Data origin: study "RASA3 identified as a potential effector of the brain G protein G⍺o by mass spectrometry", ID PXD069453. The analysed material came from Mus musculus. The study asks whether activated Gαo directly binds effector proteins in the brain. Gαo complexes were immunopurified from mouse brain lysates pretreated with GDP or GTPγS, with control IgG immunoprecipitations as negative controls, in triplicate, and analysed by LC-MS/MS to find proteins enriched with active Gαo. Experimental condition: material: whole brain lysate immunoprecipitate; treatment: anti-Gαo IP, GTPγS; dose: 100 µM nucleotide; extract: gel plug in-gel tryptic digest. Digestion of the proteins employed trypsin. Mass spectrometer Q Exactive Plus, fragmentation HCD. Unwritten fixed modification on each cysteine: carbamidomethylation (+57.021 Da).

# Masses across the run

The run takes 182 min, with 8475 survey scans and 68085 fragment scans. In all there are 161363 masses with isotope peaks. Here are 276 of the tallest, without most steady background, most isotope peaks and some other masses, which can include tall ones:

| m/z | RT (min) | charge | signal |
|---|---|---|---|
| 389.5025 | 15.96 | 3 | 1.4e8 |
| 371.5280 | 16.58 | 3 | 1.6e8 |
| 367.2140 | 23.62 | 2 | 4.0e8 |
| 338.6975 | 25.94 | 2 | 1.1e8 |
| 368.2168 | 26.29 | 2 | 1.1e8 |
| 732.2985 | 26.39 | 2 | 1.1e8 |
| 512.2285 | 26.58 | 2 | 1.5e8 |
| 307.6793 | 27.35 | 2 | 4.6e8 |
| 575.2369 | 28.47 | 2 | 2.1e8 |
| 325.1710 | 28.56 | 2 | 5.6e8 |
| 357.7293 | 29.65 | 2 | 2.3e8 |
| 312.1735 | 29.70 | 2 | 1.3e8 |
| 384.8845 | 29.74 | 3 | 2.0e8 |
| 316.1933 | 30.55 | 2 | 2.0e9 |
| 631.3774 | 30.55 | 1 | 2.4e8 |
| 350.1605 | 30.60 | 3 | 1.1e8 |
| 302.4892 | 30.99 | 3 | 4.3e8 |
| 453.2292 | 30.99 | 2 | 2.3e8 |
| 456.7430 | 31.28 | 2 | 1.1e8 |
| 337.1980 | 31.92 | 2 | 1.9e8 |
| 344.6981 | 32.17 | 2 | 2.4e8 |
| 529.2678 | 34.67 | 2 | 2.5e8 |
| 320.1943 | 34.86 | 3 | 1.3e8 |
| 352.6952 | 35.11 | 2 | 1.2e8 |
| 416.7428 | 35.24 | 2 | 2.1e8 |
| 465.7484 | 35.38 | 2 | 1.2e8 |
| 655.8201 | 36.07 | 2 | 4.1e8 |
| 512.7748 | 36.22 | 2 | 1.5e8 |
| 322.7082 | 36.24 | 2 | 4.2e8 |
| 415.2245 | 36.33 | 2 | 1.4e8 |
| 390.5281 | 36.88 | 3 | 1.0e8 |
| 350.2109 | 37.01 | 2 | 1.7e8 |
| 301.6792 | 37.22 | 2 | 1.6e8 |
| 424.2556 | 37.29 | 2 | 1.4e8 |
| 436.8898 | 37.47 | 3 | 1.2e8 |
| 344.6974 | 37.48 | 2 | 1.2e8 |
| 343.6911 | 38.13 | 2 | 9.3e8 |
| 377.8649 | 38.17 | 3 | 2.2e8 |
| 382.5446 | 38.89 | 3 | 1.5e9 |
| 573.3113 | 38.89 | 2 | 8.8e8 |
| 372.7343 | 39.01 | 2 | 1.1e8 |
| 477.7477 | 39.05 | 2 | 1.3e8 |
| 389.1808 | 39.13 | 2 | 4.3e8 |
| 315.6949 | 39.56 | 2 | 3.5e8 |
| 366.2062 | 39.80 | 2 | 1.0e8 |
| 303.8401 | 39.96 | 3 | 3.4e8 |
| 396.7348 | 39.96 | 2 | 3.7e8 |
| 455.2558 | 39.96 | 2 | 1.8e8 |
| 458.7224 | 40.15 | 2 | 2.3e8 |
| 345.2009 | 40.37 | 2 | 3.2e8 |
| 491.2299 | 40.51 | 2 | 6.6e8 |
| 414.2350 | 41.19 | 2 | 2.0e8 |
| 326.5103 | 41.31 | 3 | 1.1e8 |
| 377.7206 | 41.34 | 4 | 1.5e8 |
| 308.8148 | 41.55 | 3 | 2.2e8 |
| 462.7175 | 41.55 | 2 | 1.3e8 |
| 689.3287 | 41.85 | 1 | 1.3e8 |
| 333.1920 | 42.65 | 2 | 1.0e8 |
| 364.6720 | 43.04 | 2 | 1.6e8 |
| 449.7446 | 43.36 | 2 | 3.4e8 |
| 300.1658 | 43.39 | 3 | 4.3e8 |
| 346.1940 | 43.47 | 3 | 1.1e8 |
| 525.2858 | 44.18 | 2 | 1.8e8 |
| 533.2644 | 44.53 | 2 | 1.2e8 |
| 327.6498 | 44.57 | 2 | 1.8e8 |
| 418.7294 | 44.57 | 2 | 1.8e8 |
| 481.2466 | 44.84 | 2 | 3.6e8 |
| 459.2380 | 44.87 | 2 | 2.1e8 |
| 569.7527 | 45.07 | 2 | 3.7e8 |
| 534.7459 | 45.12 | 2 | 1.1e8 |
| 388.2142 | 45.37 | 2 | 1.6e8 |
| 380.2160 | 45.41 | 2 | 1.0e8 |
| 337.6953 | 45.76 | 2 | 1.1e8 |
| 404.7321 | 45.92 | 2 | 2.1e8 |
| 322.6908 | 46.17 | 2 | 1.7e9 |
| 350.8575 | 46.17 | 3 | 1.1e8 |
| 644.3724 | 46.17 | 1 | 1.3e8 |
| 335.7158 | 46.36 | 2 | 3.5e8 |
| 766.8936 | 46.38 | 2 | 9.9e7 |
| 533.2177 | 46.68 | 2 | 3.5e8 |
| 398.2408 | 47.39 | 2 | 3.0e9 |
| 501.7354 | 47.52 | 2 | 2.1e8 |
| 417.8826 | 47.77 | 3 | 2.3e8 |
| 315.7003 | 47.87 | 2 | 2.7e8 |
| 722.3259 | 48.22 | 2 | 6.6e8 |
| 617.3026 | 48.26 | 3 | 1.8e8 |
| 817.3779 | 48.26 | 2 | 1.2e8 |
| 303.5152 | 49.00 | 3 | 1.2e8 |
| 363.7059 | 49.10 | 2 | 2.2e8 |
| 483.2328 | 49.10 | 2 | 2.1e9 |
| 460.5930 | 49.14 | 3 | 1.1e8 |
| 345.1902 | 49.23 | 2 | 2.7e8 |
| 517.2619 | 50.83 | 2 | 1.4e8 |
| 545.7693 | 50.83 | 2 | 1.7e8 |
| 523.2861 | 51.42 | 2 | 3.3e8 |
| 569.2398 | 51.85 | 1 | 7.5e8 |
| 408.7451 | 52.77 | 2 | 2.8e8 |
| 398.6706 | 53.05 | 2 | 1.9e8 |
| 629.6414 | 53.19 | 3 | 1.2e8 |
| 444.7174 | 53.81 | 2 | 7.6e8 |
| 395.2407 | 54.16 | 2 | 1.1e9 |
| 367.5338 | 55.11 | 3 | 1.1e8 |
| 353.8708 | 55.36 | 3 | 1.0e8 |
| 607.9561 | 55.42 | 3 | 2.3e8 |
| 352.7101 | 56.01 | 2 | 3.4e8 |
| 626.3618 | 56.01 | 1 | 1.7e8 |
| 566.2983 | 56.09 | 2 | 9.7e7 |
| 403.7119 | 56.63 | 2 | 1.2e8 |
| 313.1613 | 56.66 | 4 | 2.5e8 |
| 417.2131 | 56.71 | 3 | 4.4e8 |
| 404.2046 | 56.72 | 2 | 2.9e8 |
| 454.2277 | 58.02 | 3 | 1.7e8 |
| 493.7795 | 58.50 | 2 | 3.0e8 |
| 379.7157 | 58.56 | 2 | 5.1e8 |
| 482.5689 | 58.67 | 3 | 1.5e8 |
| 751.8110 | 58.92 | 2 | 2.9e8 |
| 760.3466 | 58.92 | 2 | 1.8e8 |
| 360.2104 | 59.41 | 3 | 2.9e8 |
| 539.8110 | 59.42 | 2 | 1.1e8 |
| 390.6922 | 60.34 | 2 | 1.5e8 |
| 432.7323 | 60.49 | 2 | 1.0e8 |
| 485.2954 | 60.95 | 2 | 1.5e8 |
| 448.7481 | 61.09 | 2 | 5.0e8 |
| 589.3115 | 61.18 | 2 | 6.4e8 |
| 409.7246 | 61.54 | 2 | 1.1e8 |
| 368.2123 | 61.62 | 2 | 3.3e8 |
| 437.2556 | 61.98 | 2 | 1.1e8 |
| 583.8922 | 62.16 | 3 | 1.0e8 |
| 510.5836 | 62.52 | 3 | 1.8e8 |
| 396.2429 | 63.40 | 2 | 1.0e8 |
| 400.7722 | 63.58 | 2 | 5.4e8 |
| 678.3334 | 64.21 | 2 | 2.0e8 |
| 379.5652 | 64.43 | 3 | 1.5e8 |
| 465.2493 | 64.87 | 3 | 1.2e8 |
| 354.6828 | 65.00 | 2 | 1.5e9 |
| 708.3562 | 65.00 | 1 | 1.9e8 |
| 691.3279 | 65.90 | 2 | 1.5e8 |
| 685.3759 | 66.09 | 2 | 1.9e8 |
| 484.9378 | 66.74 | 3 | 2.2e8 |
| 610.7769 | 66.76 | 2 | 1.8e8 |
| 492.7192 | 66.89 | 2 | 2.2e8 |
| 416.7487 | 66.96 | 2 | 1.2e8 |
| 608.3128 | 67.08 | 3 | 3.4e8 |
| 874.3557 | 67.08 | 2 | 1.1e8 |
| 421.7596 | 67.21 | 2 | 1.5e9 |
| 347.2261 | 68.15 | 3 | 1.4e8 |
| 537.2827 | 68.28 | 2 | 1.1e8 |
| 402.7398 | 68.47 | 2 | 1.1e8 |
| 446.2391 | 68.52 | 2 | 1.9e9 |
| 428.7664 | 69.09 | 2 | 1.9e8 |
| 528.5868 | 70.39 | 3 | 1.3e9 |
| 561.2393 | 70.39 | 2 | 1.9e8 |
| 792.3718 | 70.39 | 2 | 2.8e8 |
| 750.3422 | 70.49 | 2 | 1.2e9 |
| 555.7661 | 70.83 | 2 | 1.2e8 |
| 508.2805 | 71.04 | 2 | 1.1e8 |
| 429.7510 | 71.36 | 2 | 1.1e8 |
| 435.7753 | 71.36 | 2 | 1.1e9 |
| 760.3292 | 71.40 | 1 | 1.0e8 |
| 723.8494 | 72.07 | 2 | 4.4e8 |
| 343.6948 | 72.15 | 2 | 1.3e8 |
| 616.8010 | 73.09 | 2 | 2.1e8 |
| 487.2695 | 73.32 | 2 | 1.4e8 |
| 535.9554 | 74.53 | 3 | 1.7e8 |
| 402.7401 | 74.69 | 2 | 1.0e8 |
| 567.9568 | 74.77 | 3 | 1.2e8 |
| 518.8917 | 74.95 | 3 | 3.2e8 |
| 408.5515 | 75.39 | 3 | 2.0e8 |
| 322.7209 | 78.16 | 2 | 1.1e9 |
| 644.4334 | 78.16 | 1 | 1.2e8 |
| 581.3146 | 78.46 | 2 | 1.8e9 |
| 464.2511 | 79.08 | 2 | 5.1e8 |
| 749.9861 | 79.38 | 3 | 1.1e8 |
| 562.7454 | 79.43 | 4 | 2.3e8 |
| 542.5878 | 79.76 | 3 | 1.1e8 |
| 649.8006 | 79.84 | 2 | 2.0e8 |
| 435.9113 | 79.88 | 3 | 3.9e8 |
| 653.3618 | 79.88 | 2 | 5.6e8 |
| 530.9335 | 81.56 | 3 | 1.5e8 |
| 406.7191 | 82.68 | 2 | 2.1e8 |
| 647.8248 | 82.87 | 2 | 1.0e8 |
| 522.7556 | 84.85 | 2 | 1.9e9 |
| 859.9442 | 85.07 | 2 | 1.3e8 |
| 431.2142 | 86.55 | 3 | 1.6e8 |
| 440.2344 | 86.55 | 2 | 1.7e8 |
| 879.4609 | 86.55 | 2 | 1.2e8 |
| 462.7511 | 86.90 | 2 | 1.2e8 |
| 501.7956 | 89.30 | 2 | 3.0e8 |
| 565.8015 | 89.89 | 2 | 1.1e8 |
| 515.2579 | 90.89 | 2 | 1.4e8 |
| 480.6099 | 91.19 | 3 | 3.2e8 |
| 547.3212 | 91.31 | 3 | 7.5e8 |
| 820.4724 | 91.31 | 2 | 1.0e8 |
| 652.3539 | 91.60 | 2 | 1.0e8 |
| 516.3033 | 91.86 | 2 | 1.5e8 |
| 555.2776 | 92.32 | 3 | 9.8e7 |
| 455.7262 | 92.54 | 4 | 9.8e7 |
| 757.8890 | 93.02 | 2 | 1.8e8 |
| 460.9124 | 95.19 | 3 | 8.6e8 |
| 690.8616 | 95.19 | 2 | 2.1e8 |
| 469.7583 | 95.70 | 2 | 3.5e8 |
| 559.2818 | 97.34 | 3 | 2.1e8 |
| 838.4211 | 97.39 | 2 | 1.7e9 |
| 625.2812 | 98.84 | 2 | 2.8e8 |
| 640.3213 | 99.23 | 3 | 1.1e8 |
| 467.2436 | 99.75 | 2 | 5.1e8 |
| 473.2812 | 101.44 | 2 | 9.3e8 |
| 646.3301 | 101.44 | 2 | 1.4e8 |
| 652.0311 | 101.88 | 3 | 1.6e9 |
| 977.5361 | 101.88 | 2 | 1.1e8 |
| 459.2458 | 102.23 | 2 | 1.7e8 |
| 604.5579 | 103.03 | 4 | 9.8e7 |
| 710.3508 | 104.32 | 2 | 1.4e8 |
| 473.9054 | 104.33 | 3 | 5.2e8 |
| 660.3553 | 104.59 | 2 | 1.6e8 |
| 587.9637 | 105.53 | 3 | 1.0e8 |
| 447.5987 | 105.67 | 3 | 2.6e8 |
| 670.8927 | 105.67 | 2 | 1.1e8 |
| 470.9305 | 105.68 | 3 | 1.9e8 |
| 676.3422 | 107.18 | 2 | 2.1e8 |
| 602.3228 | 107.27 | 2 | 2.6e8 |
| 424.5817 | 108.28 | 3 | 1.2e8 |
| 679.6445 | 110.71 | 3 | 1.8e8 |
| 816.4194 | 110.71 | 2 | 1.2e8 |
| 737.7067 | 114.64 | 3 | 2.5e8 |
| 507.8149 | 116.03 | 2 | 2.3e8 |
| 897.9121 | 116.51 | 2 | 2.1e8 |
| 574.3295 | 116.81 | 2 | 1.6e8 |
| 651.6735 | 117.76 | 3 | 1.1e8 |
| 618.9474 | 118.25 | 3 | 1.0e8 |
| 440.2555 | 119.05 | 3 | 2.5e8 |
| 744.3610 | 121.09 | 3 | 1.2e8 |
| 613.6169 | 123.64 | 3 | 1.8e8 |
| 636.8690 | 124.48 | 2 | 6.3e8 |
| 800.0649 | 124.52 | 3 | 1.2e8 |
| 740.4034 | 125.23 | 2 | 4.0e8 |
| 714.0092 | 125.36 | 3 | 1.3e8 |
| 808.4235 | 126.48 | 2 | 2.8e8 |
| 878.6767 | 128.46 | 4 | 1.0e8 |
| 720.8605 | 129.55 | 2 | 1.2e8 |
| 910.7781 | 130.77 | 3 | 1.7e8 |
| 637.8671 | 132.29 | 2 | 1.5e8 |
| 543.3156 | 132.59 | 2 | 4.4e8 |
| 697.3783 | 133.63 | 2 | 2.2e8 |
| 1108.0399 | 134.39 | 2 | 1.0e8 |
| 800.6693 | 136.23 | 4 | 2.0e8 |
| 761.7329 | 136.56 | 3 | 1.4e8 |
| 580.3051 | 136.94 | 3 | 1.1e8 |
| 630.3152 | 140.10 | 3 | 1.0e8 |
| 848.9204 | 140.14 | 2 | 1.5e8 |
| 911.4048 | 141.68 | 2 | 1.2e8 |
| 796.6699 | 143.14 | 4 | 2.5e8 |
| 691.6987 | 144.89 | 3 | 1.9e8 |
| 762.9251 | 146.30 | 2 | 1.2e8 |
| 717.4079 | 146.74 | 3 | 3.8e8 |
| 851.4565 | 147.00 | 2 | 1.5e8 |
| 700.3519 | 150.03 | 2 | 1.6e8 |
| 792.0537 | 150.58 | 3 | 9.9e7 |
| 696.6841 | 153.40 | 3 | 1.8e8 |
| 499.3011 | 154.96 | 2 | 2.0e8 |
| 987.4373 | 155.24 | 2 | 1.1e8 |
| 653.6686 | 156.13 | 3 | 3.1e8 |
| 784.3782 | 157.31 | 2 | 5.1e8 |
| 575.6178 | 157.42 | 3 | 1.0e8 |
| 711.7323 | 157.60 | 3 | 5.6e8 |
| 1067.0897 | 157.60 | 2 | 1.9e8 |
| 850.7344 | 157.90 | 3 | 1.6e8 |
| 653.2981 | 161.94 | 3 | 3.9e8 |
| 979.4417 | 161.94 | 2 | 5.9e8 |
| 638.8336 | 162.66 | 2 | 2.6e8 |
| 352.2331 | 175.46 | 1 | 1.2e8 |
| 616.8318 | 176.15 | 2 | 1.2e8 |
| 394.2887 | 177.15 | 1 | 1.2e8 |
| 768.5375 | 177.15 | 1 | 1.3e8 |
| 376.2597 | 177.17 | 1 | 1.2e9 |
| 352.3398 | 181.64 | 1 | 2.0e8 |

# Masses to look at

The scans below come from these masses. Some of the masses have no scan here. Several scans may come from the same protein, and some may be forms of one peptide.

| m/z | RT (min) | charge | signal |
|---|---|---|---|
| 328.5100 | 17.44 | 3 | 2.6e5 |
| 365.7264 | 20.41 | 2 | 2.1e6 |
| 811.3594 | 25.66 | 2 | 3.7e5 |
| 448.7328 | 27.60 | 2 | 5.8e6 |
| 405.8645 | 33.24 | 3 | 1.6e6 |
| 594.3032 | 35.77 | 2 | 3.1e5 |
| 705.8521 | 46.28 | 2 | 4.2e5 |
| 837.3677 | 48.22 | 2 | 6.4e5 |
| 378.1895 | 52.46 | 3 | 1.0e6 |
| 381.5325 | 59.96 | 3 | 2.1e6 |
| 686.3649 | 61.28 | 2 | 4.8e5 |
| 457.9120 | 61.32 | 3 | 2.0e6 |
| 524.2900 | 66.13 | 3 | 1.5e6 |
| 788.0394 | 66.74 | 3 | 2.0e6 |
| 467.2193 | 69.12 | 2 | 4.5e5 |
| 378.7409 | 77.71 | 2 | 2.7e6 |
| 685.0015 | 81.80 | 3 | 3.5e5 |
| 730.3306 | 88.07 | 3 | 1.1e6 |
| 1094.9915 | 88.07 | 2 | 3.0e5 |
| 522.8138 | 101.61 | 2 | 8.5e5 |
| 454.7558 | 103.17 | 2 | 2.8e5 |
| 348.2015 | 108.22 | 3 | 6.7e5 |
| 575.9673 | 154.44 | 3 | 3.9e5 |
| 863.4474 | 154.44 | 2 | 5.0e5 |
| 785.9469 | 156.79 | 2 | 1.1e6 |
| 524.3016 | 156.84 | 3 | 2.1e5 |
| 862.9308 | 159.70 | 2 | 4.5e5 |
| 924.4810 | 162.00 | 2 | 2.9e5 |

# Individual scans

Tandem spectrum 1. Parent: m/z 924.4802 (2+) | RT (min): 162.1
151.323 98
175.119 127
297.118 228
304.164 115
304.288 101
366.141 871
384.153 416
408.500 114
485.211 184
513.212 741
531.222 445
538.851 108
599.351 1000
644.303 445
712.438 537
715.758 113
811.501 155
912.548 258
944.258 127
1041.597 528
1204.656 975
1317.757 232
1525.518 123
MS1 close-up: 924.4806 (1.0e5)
Best match: (pyro)-QNASFLYETVLPVVER (very high, 99%)
Protein: Exocyst complex component 8 (Exoc8, Q6PGF7)
Ions assigned: 175.12 = y1; 304.16 = y2; 599.35 = y5; 712.44 = y6; 811.50 = y7; 912.55 = y8; 1041.60 = y9; 1204.66 = y10; 1317.76 = y11; 297.12 = b3; 384.15 = b4; 531.22 = b5; 644.30 = b6; 366.14 = b4-H2O; 513.21 = b5-H2O

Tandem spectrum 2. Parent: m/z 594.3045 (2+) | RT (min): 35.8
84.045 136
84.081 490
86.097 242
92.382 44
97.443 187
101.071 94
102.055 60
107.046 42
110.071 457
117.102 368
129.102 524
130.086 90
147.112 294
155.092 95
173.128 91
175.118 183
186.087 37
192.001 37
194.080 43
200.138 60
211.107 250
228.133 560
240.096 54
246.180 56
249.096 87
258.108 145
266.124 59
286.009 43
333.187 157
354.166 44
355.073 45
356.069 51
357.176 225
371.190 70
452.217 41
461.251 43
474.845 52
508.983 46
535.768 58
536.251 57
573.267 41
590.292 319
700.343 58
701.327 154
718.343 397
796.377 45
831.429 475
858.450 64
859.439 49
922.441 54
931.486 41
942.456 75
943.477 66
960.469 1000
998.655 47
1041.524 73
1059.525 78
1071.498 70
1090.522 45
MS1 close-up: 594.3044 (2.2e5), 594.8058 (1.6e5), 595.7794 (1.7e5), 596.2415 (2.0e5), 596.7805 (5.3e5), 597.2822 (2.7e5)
Best match: VQELQQ(deam)QSAR (moderate, 65%); else VQELQQQ(deam)SAR (very low, 35%)
Positional isomers that this scan does not fully resolve.
Protein: Myosin-14 (Myh14, Q6URW6)
Ions assigned for the leading candidate: 175.12 = y1; 333.19 = y3; 461.25 = y4; 590.29 = y5; 718.34 = y6; 831.43 = y7; 960.47 = y8; 228.13 = b2; 357.18 = b3; 942.46 = b8; 573.27 = y5-NH3; 701.33 = y6-NH3; 1071.50 = y9-NH3; 535.77 = y9-H2O++; 536.25 = y9-NH3++; 211.11 = b2-NH3; 200.14 = a2; 240.10 = int. QE-H2O; 258.11 = int. QE; 371.19 = int. QEL; 84.05 = imm E-H2O; 86.10 = imm L/I; 101.07 = imm Q; 102.06 = imm E

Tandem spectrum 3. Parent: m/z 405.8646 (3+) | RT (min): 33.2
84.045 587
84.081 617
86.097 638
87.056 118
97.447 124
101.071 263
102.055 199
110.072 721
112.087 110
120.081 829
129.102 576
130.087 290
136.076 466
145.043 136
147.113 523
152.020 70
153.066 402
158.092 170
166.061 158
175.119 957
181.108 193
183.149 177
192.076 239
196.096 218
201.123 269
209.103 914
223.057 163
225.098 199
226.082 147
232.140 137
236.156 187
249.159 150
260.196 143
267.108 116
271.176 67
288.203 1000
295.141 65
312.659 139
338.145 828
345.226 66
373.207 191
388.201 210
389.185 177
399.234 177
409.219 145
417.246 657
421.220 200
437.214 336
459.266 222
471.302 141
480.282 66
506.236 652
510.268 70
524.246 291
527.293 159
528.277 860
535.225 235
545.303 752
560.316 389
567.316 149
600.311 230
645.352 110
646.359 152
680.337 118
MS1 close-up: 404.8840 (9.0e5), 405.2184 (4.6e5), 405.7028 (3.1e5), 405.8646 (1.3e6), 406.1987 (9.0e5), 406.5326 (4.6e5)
Best match: AHEVSM(ox)QELR (very high, 99%)
Protein: Myosin-14 (Myh14, Q6URW6)
Ions assigned: 175.12 = y1; 288.20 = y2; 417.25 = y3; 545.30 = y4; 209.10 = b2; 338.15 = b3; 437.21 = b4; 524.25 = b5; 158.09 = y1-NH3; 271.18 = y2-NH3; 399.23 = y3-H2O; 527.29 = y4-H2O; 528.28 = y4-NH3; 506.24 = b5-H2O; 181.11 = a2; 409.22 = a4; 267.11 = int. HE; 84.05 = imm E-H2O; 86.10 = imm L/I; 101.07 = imm Q; 102.06 = imm E; 110.07 = imm H; 112.09 = imm R-NH3

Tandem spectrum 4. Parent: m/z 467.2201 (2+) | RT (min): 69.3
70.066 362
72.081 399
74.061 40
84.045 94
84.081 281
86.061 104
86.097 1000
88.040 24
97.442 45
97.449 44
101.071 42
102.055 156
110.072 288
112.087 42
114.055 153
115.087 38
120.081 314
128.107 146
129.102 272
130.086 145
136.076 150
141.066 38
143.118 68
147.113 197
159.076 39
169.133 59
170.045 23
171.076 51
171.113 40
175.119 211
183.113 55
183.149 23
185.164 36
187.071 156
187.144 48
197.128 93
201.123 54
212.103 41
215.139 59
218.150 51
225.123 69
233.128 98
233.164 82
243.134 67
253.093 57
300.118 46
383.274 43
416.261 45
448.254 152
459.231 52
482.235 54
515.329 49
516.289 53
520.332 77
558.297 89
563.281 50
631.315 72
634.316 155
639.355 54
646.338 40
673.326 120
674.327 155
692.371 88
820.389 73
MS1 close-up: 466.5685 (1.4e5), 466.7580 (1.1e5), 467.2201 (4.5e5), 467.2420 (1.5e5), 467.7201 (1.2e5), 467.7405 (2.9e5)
Best match: (ac)-AGEADGPFK (very high, 99%)
Protein: Mannose-P-dolichol utilization defect 1 protein (Mpdu1, Q8R0J2)
Ions assigned: 147.11 = y1; 448.25 = y4; 563.28 = y5; 634.32 = y6; 820.39 = y8; 114.06 = b1; 171.08 = b2; 300.12 = b3; 129.10 = y1-H2O; 130.09 = y1-NH3; 86.06 = a1; 70.07 = imm P; 84.05 = imm E-H2O; 84.08 = imm K-NH3; 88.04 = imm D; 102.06 = imm E; 120.08 = imm F

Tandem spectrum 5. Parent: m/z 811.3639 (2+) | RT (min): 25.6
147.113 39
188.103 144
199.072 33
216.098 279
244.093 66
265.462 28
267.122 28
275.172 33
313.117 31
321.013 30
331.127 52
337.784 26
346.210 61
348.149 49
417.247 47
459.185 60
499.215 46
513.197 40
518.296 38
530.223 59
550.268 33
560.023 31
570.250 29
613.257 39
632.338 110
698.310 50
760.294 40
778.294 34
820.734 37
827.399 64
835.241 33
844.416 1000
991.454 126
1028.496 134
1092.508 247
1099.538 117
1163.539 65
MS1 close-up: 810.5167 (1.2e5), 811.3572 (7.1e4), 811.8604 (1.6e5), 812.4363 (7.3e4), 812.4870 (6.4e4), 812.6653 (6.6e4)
Best match: NTDQATM(ox)PDNTAAQK (very high, 99%)
Protein: Myosin-14 (Myh14, Q6URW6)
Ions assigned: 147.11 = y1; 275.17 = y2; 346.21 = y3; 417.25 = y4; 518.30 = y5; 632.34 = y6; 844.42 = y8; 991.45 = y9; 1092.51 = y10; 1163.54 = y11; 216.10 = b2; 331.13 = b3; 459.19 = b4; 530.22 = b5; 827.40 = y8-NH3; 1099.54 = y11-CH4SO; 199.07 = b2-NH3; 313.12 = b3-H2O; 513.20 = b5-NH3; 613.26 = b6-H2O; 760.29 = b7-H2O; 188.10 = a2; 244.09 = int. DQ; 499.22 = int. PDNTA; 570.25 = int. PDNTAA

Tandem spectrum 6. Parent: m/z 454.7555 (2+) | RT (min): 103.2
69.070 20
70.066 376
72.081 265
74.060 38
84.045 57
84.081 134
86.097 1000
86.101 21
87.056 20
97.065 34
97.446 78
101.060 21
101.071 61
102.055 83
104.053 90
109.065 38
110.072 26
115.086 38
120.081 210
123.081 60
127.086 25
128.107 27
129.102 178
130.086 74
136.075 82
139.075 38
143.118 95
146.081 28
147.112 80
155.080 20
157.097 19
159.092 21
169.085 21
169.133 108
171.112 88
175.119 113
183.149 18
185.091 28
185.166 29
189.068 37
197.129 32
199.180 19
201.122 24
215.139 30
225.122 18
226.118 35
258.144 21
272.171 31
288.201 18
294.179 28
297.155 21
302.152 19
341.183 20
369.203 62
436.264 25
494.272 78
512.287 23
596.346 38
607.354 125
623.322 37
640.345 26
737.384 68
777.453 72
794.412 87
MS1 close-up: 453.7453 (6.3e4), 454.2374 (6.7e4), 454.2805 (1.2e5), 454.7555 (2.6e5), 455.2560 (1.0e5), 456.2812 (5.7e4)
Best match: LGPQAFFK as its M+1 isotope (moderate, 80%)
Ions assigned: 147.11 = y1; 294.18 = y2; 512.29 = y4; 640.35 = y5; 737.38 = y6; 369.20 = y6++; 794.41 = y7; 171.11 = b2; 129.10 = y1-H2O; 130.09 = y1-NH3; 494.27 = y4-H2O; 623.32 = y5-NH3; 143.12 = a2; 127.09 = int. GP-CO; 155.08 = int. GP; 226.12 = int. PQ; 297.16 = int. PQA; 70.07 = imm P; 84.05 = imm Q-NH3; 84.08 = imm K-NH3; 86.10 = imm L/I; 101.07 = imm Q; 120.08 = imm F

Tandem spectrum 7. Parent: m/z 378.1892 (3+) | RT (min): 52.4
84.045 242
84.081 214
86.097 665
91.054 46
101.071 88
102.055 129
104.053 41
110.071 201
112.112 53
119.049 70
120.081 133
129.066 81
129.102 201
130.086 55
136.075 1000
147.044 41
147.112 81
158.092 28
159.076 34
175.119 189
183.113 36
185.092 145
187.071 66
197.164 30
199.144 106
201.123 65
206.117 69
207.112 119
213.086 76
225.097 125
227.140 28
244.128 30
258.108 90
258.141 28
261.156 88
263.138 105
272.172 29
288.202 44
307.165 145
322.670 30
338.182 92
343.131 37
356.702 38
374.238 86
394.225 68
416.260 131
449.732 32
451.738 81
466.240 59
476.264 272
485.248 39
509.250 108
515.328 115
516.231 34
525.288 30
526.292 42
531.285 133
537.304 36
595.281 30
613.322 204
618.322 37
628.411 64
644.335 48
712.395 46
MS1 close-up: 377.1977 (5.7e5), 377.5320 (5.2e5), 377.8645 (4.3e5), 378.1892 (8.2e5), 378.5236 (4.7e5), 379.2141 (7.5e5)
Best match: YAGEVHGMIR (very high, 99%)
Protein: Phosphatidylinositol 4-kinase alpha (Pi4ka, E9Q3L2)
Ions assigned: 175.12 = y1; 288.20 = y2; 476.26 = y4; 613.32 = y5; 307.17 = y5++; 712.40 = y6; 356.70 = y6++; 449.73 = y8++; 485.25 = y9++; 158.09 = y1-NH3; 207.11 = a2; 101.07 = int. AG-CO; 129.07 = int. AG; 159.08 = int. GE-CO; 187.07 = int. GE; 258.11 = int. AGE; 84.05 = imm E-H2O; 86.10 = imm L/I; 102.06 = imm E; 104.05 = imm M; 110.07 = imm H; 136.08 = imm Y

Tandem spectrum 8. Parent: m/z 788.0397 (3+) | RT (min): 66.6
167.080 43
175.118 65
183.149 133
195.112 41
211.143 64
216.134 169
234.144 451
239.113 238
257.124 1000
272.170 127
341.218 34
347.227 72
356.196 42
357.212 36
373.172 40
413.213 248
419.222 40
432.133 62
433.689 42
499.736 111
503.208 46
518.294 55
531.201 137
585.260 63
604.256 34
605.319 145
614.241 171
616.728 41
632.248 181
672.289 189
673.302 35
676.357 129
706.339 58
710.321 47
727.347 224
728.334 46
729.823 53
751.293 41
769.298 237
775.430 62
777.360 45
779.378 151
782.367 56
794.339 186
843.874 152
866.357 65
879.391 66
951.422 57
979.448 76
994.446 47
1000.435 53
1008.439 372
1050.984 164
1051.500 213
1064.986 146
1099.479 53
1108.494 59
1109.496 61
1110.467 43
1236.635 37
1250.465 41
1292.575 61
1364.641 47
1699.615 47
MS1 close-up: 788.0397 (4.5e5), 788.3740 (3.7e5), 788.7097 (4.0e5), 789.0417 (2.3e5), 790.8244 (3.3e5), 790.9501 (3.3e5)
Best match: RQAQQDRDEMAEEVASGNLSK (very high, 99%)
Protein: Myosin-14 (Myh14, Q6URW6)
Ions assigned: 234.14 = y2; 347.23 = y3; 518.29 = y5; 605.32 = y6; 676.36 = y7; 775.43 = y8; 1364.64 = y13; 356.20 = b3; 727.35 = b6; 499.74 = b8++; 729.82 = b12++; 794.34 = b13++; 843.87 = b14++; 879.39 = b15++; 951.42 = b17++; 1008.44 = b18++; 1064.99 = b19++; 1108.49 = b20++; 216.13 = y2-H2O; 710.32 = b6-NH3; 1109.50 = b9-H2O; 1110.47 = b9-NH3; 1099.48 = b20-H2O++; 782.37 = prec-NH3+++

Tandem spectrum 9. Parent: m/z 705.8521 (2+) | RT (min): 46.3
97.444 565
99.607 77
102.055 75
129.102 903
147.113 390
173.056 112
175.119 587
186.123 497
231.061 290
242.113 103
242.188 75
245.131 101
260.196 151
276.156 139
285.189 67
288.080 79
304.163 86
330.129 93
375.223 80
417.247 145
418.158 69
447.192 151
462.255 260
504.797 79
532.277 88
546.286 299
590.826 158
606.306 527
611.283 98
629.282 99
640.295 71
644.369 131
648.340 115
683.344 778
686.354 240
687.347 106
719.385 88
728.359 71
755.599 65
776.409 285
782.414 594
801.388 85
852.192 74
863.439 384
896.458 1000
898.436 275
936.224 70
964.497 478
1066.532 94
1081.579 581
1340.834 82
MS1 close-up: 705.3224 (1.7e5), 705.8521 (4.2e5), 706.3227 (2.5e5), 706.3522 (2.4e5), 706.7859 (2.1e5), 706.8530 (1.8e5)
Best match: DDVGKNVHELER (very high, 99%)
Protein: Myosin-14 (Myh14, Q6URW6)
Ions assigned: 175.12 = y1; 304.16 = y2; 417.25 = y3; 546.29 = y4; 683.34 = y5; 782.41 = y6; 896.46 = y7; 1081.58 = y9; 590.83 = y10++; 648.34 = y11++; 231.06 = b2; 330.13 = b3; 629.28 = b6; 728.36 = b7; 532.28 = y9-H2O++; 611.28 = b6-H2O; 186.12 = int. GK; 285.19 = int. VGK; 102.06 = imm E

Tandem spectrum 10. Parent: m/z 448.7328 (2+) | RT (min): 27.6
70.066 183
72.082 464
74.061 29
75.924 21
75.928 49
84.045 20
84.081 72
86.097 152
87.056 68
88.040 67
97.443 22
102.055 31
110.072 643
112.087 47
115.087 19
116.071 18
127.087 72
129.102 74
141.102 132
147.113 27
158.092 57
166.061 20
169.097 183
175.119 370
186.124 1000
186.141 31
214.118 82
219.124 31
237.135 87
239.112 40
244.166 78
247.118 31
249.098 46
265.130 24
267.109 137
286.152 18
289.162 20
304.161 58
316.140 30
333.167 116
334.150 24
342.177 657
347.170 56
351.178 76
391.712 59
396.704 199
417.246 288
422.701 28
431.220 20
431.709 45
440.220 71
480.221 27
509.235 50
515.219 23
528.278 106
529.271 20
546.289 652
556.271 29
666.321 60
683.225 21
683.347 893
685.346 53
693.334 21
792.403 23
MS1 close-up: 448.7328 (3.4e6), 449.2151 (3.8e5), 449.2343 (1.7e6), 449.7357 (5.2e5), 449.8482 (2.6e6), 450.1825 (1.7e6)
Against scan 9, this peptide measures about 514.24 Da lighter. Shared peaks include scan 9's y1, y2, y3, y4 and y5. Moved by the same mass: scan 9's b7 to 214.12 (b2 here).
Best match: NVHELER (very high, 99%)
Protein: Myosin-14 (Myh14, Q6URW6)
Ions assigned: 175.12 = y1; 304.16 = y2; 417.25 = y3; 546.29 = y4; 683.35 = y5; 342.18 = y5++; 391.71 = y6++; 214.12 = b2; 351.18 = b3; 480.22 = b4; 158.09 = y1-NH3; 286.15 = y2-H2O; 528.28 = y4-H2O; 666.32 = y5-NH3; 333.17 = b3-H2O; 334.15 = b3-NH3; 87.06 = a1; 186.12 = a2; 440.22 = prec-NH3++; 237.14 = int. VH; 239.11 = int. HE-CO; 249.10 = int. HE-H2O; 267.11 = int. HE; 509.24 = int. HELE; 72.08 = imm V; 84.05 = imm E-H2O; 86.10 = imm L/I; 102.06 = imm E; 110.07 = imm H; 112.09 = imm R-NH3

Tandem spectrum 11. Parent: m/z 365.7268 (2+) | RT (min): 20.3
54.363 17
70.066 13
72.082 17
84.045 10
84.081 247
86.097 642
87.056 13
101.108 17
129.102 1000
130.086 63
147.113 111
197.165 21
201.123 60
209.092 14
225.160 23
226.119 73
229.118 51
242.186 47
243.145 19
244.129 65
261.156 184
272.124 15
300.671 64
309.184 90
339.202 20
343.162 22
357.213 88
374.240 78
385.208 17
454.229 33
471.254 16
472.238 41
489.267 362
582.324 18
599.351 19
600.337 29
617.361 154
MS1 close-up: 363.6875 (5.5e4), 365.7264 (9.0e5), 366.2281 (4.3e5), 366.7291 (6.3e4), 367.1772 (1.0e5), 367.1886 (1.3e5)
Best match: LKN(deam)IGGK (moderate, 75%)
Ions assigned: 147.11 = y1; 261.16 = y3; 374.24 = y4; 489.27 = y5; 617.36 = y6; 309.18 = y6++; 242.19 = b2; 357.21 = b3; 129.10 = y1-H2O; 130.09 = y1-NH3; 243.15 = y3-H2O; 244.13 = y3-NH3; 472.24 = y5-NH3; 600.34 = y6-NH3; 300.67 = y6-NH3++; 225.16 = b2-NH3; 339.20 = b3-H2O; 201.12 = int. N(deam)I-CO; 229.12 = int. N(deam)I; 343.16 = int. N(deam)IGG; 84.08 = imm K-NH3; 86.10 = imm L/I; 101.11 = imm K

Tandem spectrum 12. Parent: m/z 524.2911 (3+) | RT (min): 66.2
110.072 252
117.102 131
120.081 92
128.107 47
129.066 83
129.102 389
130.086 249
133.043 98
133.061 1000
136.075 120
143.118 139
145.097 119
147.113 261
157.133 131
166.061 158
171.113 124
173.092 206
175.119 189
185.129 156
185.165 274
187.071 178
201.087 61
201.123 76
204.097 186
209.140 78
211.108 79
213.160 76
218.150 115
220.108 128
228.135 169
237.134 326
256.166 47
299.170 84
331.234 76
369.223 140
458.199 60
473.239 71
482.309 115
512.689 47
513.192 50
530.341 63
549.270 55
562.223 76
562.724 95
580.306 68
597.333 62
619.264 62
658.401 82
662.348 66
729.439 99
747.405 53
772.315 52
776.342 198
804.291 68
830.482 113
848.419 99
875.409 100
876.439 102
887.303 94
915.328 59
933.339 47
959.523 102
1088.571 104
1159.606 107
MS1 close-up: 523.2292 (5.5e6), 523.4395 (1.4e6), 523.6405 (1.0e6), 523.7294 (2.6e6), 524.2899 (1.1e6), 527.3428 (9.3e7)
Best match: VQALAEETAQNLKR (high, 90%)
Protein: Exocyst complex component 8 (Exoc8, Q6PGF7)
Ions assigned: 175.12 = y1; 530.34 = y4; 658.40 = y5; 729.44 = y6; 830.48 = y7; 959.52 = y8; 1088.57 = y9; 1159.61 = y10; 580.31 = y10++; 228.14 = b2; 299.17 = b3; 211.11 = b2-NH3

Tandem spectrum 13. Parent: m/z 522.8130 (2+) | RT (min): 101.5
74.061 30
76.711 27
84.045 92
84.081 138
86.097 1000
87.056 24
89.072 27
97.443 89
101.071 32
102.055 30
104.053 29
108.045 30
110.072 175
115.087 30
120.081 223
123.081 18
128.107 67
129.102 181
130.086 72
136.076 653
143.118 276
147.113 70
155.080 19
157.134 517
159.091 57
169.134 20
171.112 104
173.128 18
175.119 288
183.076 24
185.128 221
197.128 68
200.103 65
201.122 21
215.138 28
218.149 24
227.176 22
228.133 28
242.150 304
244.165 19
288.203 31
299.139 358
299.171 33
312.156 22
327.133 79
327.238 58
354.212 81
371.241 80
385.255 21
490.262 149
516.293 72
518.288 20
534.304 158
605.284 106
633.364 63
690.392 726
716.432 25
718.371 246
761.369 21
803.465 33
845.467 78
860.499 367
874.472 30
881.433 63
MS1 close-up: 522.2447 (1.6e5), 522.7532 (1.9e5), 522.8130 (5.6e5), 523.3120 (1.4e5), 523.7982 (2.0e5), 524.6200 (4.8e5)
Best match: ALGIGVYPVR (very high, 99%)
Protein: Membrane-associated phosphatidylinositol transfer protein 1 (Pitpnm1, O35954)
Ions assigned: 175.12 = y1; 371.24 = y3; 534.30 = y4; 690.39 = y6; 860.50 = y8; 185.13 = b2; 242.15 = b3; 354.21 = y3-NH3; 516.29 = y4-H2O; 157.13 = a2; 143.12 = int. LG-CO; 169.13 = int. PV-CO; 171.11 = int. LG; 197.13 = int. PV; 228.13 = int. GIG; 86.10 = imm L/I; 136.08 = imm Y

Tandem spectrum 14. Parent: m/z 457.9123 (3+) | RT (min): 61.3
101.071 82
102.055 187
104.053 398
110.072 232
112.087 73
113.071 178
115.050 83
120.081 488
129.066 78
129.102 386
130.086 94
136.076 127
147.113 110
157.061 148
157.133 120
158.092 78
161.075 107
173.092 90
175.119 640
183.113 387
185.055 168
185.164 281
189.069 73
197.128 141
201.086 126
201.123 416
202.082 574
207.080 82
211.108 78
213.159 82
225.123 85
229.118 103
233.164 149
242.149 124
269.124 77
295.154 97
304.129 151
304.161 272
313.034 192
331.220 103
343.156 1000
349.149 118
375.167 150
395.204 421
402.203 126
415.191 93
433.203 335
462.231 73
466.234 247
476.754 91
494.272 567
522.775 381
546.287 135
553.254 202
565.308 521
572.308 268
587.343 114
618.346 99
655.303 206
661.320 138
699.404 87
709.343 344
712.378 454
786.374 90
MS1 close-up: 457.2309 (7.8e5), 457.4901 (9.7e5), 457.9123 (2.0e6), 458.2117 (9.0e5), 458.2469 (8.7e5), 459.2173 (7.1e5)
Best match: EVVLQVDEERR (very high, 99%)
Protein: Myosin-14 (Myh14, Q6URW6)
Ions assigned: 175.12 = y1; 331.22 = y2; 295.15 = y4++; 402.20 = y6++; 466.23 = y7++; 522.78 = y8++; 572.31 = y9++; 229.12 = b2; 158.09 = y1-NH3; 786.37 = y6-NH3; 211.11 = b2-H2O; 102.06 = a1; 201.12 = a2; 415.19 = int. EER; 101.07 = imm Q; 112.09 = imm R-NH3

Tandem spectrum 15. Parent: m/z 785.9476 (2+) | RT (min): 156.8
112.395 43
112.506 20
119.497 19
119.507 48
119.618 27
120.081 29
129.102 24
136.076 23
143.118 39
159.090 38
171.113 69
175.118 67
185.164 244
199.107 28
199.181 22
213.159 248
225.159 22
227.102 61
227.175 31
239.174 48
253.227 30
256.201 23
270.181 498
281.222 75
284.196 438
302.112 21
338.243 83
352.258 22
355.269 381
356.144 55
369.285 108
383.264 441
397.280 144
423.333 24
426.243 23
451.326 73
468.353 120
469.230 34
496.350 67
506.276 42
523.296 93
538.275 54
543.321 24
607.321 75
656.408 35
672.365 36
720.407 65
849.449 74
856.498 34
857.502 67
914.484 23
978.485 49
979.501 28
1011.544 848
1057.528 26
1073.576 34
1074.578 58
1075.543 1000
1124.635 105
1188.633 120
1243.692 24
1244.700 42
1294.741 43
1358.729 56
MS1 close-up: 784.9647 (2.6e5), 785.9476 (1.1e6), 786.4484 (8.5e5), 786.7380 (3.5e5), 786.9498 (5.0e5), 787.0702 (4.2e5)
Best match: VLGLLPEEITAM(ox)LR (very high, 99%)
Protein: Myosin-14 (Myh14, Q6URW6)
Ions assigned: 175.12 = y1; 506.28 = y4; 607.32 = y5; 720.41 = y6; 849.45 = y7; 978.49 = y8; 1075.54 = y9; 538.28 = y9++; 1188.63 = y10; 1358.73 = y12; 213.16 = b2; 270.18 = b3; 383.26 = b4; 496.35 = b5; 543.32 = y5-CH4SO; 656.41 = y6-CH4SO; 1011.54 = y9-CH4SO; 1057.53 = y9-H2O; 1124.64 = y10-CH4SO; 1294.74 = y12-CH4SO; 185.16 = a2; 355.27 = a4; 468.35 = a5; 143.12 = int. LG-CO; 171.11 = int. LG; 199.11 = int. PE-CO; 199.18 = int. LL-CO; 227.10 = int. PE; 227.18 = int. LL; 284.20 = int. LGL; 356.14 = int. PEE; 397.28 = int. LGLL; 469.23 = int. LPEE

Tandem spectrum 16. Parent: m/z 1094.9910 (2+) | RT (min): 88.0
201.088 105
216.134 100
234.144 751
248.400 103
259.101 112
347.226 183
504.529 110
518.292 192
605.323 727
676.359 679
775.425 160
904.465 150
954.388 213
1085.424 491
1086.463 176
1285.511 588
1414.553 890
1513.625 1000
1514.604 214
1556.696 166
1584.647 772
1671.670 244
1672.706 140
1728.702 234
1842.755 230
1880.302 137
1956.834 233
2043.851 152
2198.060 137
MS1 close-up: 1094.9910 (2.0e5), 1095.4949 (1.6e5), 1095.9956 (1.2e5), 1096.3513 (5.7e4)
Relative to scan 8, this peptide measures about 173.13 Da lighter. Recurring here: that scan's y2, y3, y5, y6, y7 and y8.
Best match: (pyro)-QAQQDRDEMAEEVASGNLSK (very high, 99%)
Protein: Myosin-14 (Myh14, Q6URW6)
Ions assigned: 234.14 = y2; 347.23 = y3; 518.29 = y5; 605.32 = y6; 676.36 = y7; 775.43 = y8; 904.47 = y9; 954.39 = b8; 1085.42 = b9; 1285.51 = b11; 1414.55 = b12; 1513.63 = b13; 1584.65 = b14; 1671.67 = b15; 1728.70 = b16; 1842.76 = b17; 216.13 = y2-H2O; 1086.46 = prec-NH3++; 201.09 = int. AE; 259.10 = int. SGN

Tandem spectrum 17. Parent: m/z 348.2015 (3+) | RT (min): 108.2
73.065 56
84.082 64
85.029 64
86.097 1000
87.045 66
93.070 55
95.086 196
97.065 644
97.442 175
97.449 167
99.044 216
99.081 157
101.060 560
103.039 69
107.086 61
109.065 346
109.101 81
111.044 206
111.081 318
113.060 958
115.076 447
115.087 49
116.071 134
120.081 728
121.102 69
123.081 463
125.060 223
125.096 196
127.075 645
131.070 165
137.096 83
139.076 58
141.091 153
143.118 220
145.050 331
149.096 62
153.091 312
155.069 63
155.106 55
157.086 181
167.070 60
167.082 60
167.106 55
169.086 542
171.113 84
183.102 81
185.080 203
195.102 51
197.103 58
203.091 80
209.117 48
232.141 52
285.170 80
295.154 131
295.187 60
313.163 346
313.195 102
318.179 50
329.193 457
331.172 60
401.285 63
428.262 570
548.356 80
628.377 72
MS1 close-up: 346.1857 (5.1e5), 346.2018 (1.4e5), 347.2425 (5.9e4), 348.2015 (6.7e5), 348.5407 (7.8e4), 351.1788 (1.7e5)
Best match: RAGKPFGPGR (low, 40%)
Protein: Hypermethylated in cancer 2 protein (Hic2, Q9JLZ6), if the peptide is right
Ions assigned: 232.14 = y2; 329.19 = y3; 285.17 = b3; 84.08 = imm K-NH3; 120.08 = imm F

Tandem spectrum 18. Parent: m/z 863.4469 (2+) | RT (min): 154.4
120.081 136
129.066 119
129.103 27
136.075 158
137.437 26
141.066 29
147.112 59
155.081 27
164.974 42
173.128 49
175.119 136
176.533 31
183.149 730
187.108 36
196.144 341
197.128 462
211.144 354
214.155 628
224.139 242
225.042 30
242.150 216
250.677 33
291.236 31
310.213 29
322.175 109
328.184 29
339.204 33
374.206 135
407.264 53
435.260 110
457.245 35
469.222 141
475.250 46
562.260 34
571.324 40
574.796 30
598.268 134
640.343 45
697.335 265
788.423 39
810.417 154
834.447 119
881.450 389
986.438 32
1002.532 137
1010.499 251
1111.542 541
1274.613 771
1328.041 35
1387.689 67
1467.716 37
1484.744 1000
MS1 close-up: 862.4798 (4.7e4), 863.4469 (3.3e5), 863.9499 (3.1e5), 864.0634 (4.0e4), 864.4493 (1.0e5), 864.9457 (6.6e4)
Best match: QLPIYTEAIVEMYR (very high, 99%)
Protein: Myosin-14 (Myh14, Q6URW6)
Ions assigned: 175.12 = y1; 469.22 = y3; 598.27 = y4; 697.34 = y5; 810.42 = y6; 881.45 = y7; 1010.50 = y8; 1111.54 = y9; 1274.61 = y10; 1387.69 = y11; 1484.74 = y12; 242.15 = b2; 339.20 = b3; 1467.72 = y12-NH3; 224.14 = b2-H2O; 322.18 = b3-NH3; 435.26 = b4-NH3; 214.16 = a2; 183.15 = int. LP-CO; 211.14 = int. LP; 374.21 = int. PIY; 136.08 = imm Y

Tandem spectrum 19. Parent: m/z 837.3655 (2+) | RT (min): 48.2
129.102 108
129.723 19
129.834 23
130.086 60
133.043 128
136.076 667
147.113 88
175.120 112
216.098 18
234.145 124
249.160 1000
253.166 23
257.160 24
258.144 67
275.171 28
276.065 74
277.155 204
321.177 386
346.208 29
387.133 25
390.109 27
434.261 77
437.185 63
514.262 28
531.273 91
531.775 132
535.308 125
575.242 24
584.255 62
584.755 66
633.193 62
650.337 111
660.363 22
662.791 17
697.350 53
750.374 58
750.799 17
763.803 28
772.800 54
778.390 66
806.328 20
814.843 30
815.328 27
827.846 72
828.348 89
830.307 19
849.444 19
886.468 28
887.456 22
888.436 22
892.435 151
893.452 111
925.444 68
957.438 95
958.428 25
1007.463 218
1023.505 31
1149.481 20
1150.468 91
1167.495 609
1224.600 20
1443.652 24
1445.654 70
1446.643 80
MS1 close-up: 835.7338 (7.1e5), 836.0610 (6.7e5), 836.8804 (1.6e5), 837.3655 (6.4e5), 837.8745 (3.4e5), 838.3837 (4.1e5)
Best match: not identified

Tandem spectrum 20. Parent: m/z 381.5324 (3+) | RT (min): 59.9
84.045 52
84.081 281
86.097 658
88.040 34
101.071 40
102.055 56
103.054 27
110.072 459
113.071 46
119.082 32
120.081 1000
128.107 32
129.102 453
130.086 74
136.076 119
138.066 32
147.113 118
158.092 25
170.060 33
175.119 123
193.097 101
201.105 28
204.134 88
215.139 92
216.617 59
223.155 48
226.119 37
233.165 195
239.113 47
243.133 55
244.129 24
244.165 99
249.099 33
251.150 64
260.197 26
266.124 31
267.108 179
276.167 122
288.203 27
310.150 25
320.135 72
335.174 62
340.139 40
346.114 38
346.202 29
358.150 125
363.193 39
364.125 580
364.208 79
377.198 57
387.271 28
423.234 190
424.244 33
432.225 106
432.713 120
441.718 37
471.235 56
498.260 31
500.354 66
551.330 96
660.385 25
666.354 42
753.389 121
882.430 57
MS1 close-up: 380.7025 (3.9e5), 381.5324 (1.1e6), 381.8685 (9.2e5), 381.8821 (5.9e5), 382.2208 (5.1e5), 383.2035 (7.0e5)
Best match: FIESDKFTR (very high, 99%)
Protein: Beta-adrenergic receptor kinase 1 (Grk2, Q99MK8)
Ions assigned: 175.12 = y1; 276.17 = y2; 423.23 = y3; 551.33 = y4; 666.35 = y5; 753.39 = y6; 377.20 = y6++; 882.43 = y7; 441.72 = y7++; 498.26 = y8++; 158.09 = y1-NH3; 432.71 = y7-H2O++; 233.17 = a2; 84.05 = imm E-H2O; 84.08 = imm K-NH3; 86.10 = imm L/I; 88.04 = imm D; 102.06 = imm E; 120.08 = imm F

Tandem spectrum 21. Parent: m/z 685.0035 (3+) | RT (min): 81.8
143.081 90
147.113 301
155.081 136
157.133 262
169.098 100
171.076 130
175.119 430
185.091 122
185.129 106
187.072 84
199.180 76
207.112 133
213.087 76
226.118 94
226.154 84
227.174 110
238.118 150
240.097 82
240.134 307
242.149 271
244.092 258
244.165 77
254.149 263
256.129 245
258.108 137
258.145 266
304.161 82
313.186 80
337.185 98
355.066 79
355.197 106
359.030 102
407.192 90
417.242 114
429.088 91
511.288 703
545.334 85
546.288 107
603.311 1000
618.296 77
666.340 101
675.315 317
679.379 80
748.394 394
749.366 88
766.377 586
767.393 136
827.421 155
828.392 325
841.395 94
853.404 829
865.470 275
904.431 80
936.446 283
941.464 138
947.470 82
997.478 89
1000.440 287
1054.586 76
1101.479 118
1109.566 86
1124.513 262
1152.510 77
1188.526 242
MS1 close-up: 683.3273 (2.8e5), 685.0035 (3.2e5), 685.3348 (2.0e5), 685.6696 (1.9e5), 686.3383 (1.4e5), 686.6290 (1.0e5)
Best match: KEPGVPASVSTM(ox)SYGELER (very high, 99%)
Protein: Myosin-14 (Myh14, Q6URW6)
Ions assigned: 175.12 = y1; 304.16 = y2; 417.24 = y3; 546.29 = y4; 603.31 = y5; 766.38 = y6; 853.40 = y7; 1000.44 = y8; 1101.48 = y9; 1188.53 = y10; 258.15 = b2; 355.20 = b3; 511.29 = b5; 679.38 = b7; 865.47 = b9; 936.45 = y8-CH4SO; 841.40 = y16-NH3++; 240.13 = b2-H2O; 337.19 = b3-H2O; 169.10 = b3-H2O++; 748.39 = b8-H2O; 155.08 = int. PG; 187.07 = int. GE; 238.12 = int. PAS-H2O; 254.15 = int. PGV; 256.13 = int. PAS

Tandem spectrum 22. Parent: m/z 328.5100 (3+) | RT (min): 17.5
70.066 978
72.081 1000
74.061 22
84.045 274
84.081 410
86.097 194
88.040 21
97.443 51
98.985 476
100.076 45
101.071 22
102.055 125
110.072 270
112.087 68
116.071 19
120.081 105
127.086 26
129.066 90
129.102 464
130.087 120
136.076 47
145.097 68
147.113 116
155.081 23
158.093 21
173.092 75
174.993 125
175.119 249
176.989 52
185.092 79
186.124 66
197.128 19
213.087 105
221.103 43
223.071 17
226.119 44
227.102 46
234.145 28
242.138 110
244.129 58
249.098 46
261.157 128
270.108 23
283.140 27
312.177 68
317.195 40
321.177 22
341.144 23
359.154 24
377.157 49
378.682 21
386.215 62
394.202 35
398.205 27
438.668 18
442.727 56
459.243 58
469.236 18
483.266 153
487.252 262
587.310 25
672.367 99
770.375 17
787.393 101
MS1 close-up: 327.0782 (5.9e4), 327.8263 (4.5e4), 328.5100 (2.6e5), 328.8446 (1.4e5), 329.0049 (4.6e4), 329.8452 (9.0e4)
Best match: VPDGKPENK (very high, 99%)
Protein: Inorganic pyrophosphatase 2, mitochondrial (Ppa2, Q91VM9)
Ions assigned: 147.11 = y1; 74.06 = y1++; 261.16 = y2; 487.25 = y4; 244.13 = y4++; 672.37 = y6; 787.39 = y7; 394.20 = y7++; 442.73 = y8++; 197.13 = b2; 129.10 = y1-H2O; 130.09 = y1-NH3; 469.24 = y4-H2O; 770.38 = y7-NH3; 270.11 = int. PDG; 341.14 = int. PEN; 398.21 = int. PDGK; 70.07 = imm P; 72.08 = imm V; 84.05 = imm E-H2O; 84.08 = imm K-NH3; 88.04 = imm D; 102.06 = imm E

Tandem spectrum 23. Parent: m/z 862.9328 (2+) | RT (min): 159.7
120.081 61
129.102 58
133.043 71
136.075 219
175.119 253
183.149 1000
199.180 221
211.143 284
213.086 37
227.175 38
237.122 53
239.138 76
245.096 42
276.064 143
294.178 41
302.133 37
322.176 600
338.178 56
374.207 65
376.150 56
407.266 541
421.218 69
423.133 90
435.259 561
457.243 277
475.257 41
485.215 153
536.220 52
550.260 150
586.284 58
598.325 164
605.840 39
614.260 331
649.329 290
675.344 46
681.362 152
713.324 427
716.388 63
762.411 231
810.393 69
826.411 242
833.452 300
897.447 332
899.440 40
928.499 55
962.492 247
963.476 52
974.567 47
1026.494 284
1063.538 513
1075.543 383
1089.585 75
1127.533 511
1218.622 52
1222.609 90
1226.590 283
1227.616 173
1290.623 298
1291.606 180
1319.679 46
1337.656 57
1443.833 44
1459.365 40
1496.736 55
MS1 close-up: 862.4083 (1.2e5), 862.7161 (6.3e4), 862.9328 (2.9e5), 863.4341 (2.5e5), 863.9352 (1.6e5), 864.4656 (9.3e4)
Best match: (pyro)-QLPIYTEAIVEM(ox)YR (very high, 99%)
Protein: Myosin-14 (Myh14, Q6URW6)
Ions assigned: 175.12 = y1; 338.18 = y2; 485.22 = y3; 614.26 = y4; 713.32 = y5; 826.41 = y6; 897.45 = y7; 1026.49 = y8; 1127.53 = y9; 1290.62 = y10; 322.18 = b3; 435.26 = b4; 598.33 = b5; 899.44 = b8; 421.22 = y3-CH4SO; 550.26 = y4-CH4SO; 649.33 = y5-CH4SO; 762.41 = y6-CH4SO; 833.45 = y7-CH4SO; 962.49 = y8-CH4SO; 1063.54 = y9-CH4SO; 681.36 = b6-H2O; 810.39 = b7-H2O; 294.18 = a3; 407.27 = a4; 183.15 = int. LP-CO; 211.14 = int. LP; 302.13 = int. TEA; 374.21 = int. PIY; 376.15 = int. VEM(ox); 475.26 = int. PIYT; 136.08 = imm Y

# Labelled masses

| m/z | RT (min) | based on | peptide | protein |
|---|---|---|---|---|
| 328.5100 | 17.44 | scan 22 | VPDGKPENK | Ppa2 |
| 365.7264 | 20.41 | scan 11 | LKN(deam)IGGK (uncertain) | - |
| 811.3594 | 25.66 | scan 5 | NTDQATM(ox)PDNTAAQK | Myh14 |
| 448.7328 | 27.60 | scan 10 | NVHELER | Myh14 |
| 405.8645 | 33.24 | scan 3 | AHEVSM(ox)QELR | Myh14 |
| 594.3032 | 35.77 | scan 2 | VQELQQ(deam)QSAR (site uncertain) | Myh14 |
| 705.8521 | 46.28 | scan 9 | DDVGKNVHELER | Myh14 |
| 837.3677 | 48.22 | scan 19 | unknown | - |
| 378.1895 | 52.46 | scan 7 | YAGEVHGMIR | Pi4ka |
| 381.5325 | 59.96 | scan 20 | FIESDKFTR | Grk2 |
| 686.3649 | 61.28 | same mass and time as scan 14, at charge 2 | EVVLQVDEERR | Myh14 |
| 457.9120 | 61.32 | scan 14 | EVVLQVDEERR | Myh14 |
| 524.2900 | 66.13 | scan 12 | VQALAEETAQNLKR | Exoc8 |
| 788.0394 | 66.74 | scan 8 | RQAQQDRDEMAEEVASGNLSK | Myh14 |
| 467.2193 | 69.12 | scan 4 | (ac)-AGEADGPFK | Mpdu1 |
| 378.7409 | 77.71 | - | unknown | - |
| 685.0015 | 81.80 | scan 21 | KEPGVPASVSTM(ox)SYGELER | Myh14 |
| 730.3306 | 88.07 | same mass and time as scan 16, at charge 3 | (pyro)-QAQQDRDEMAEEVASGNLSK | Myh14 |
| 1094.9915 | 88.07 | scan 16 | (pyro)-QAQQDRDEMAEEVASGNLSK | Myh14 |
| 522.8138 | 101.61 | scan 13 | ALGIGVYPVR | Pitpnm1 |
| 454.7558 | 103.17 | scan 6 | LGPQAFFK as its M+1 isotope (uncertain) | - |
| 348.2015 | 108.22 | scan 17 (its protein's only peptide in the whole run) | RAGKPFGPGR (only a guess) | Hic2, if the peptide is right (rests on one peptide) |
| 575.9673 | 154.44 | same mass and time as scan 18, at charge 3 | QLPIYTEAIVEMYR | Myh14 |
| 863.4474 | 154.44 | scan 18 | QLPIYTEAIVEMYR | Myh14 |
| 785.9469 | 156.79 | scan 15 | VLGLLPEEITAM(ox)LR | Myh14 |
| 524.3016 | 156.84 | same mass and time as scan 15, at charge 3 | VLGLLPEEITAM(ox)LR | Myh14 |
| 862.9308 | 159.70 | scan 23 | (pyro)-QLPIYTEAIVEM(ox)YR | Myh14 |
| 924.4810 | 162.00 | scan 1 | (pyro)-QNASFLYETVLPVVER | Exoc8 |

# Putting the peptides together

- Scans 1 and 12: 2 peptides of Exocyst complex component 8 (Exoc8, Q6PGF7). These scans cover residues 44-57 and 667-682 of its 716 residues.
- Scans 2, 3, 5, 8, 9, 10, 14, 15, 16, 18, 21 and 23: 11 peptides of Myosin-14 (Myh14, Q6URW6). These scans cover residues 146-159, 222-240, 358-371, 389-403, 885-894, 1210-1219, 1542-1553, 1725-1745 and 1874-1884 of its 2000 residues.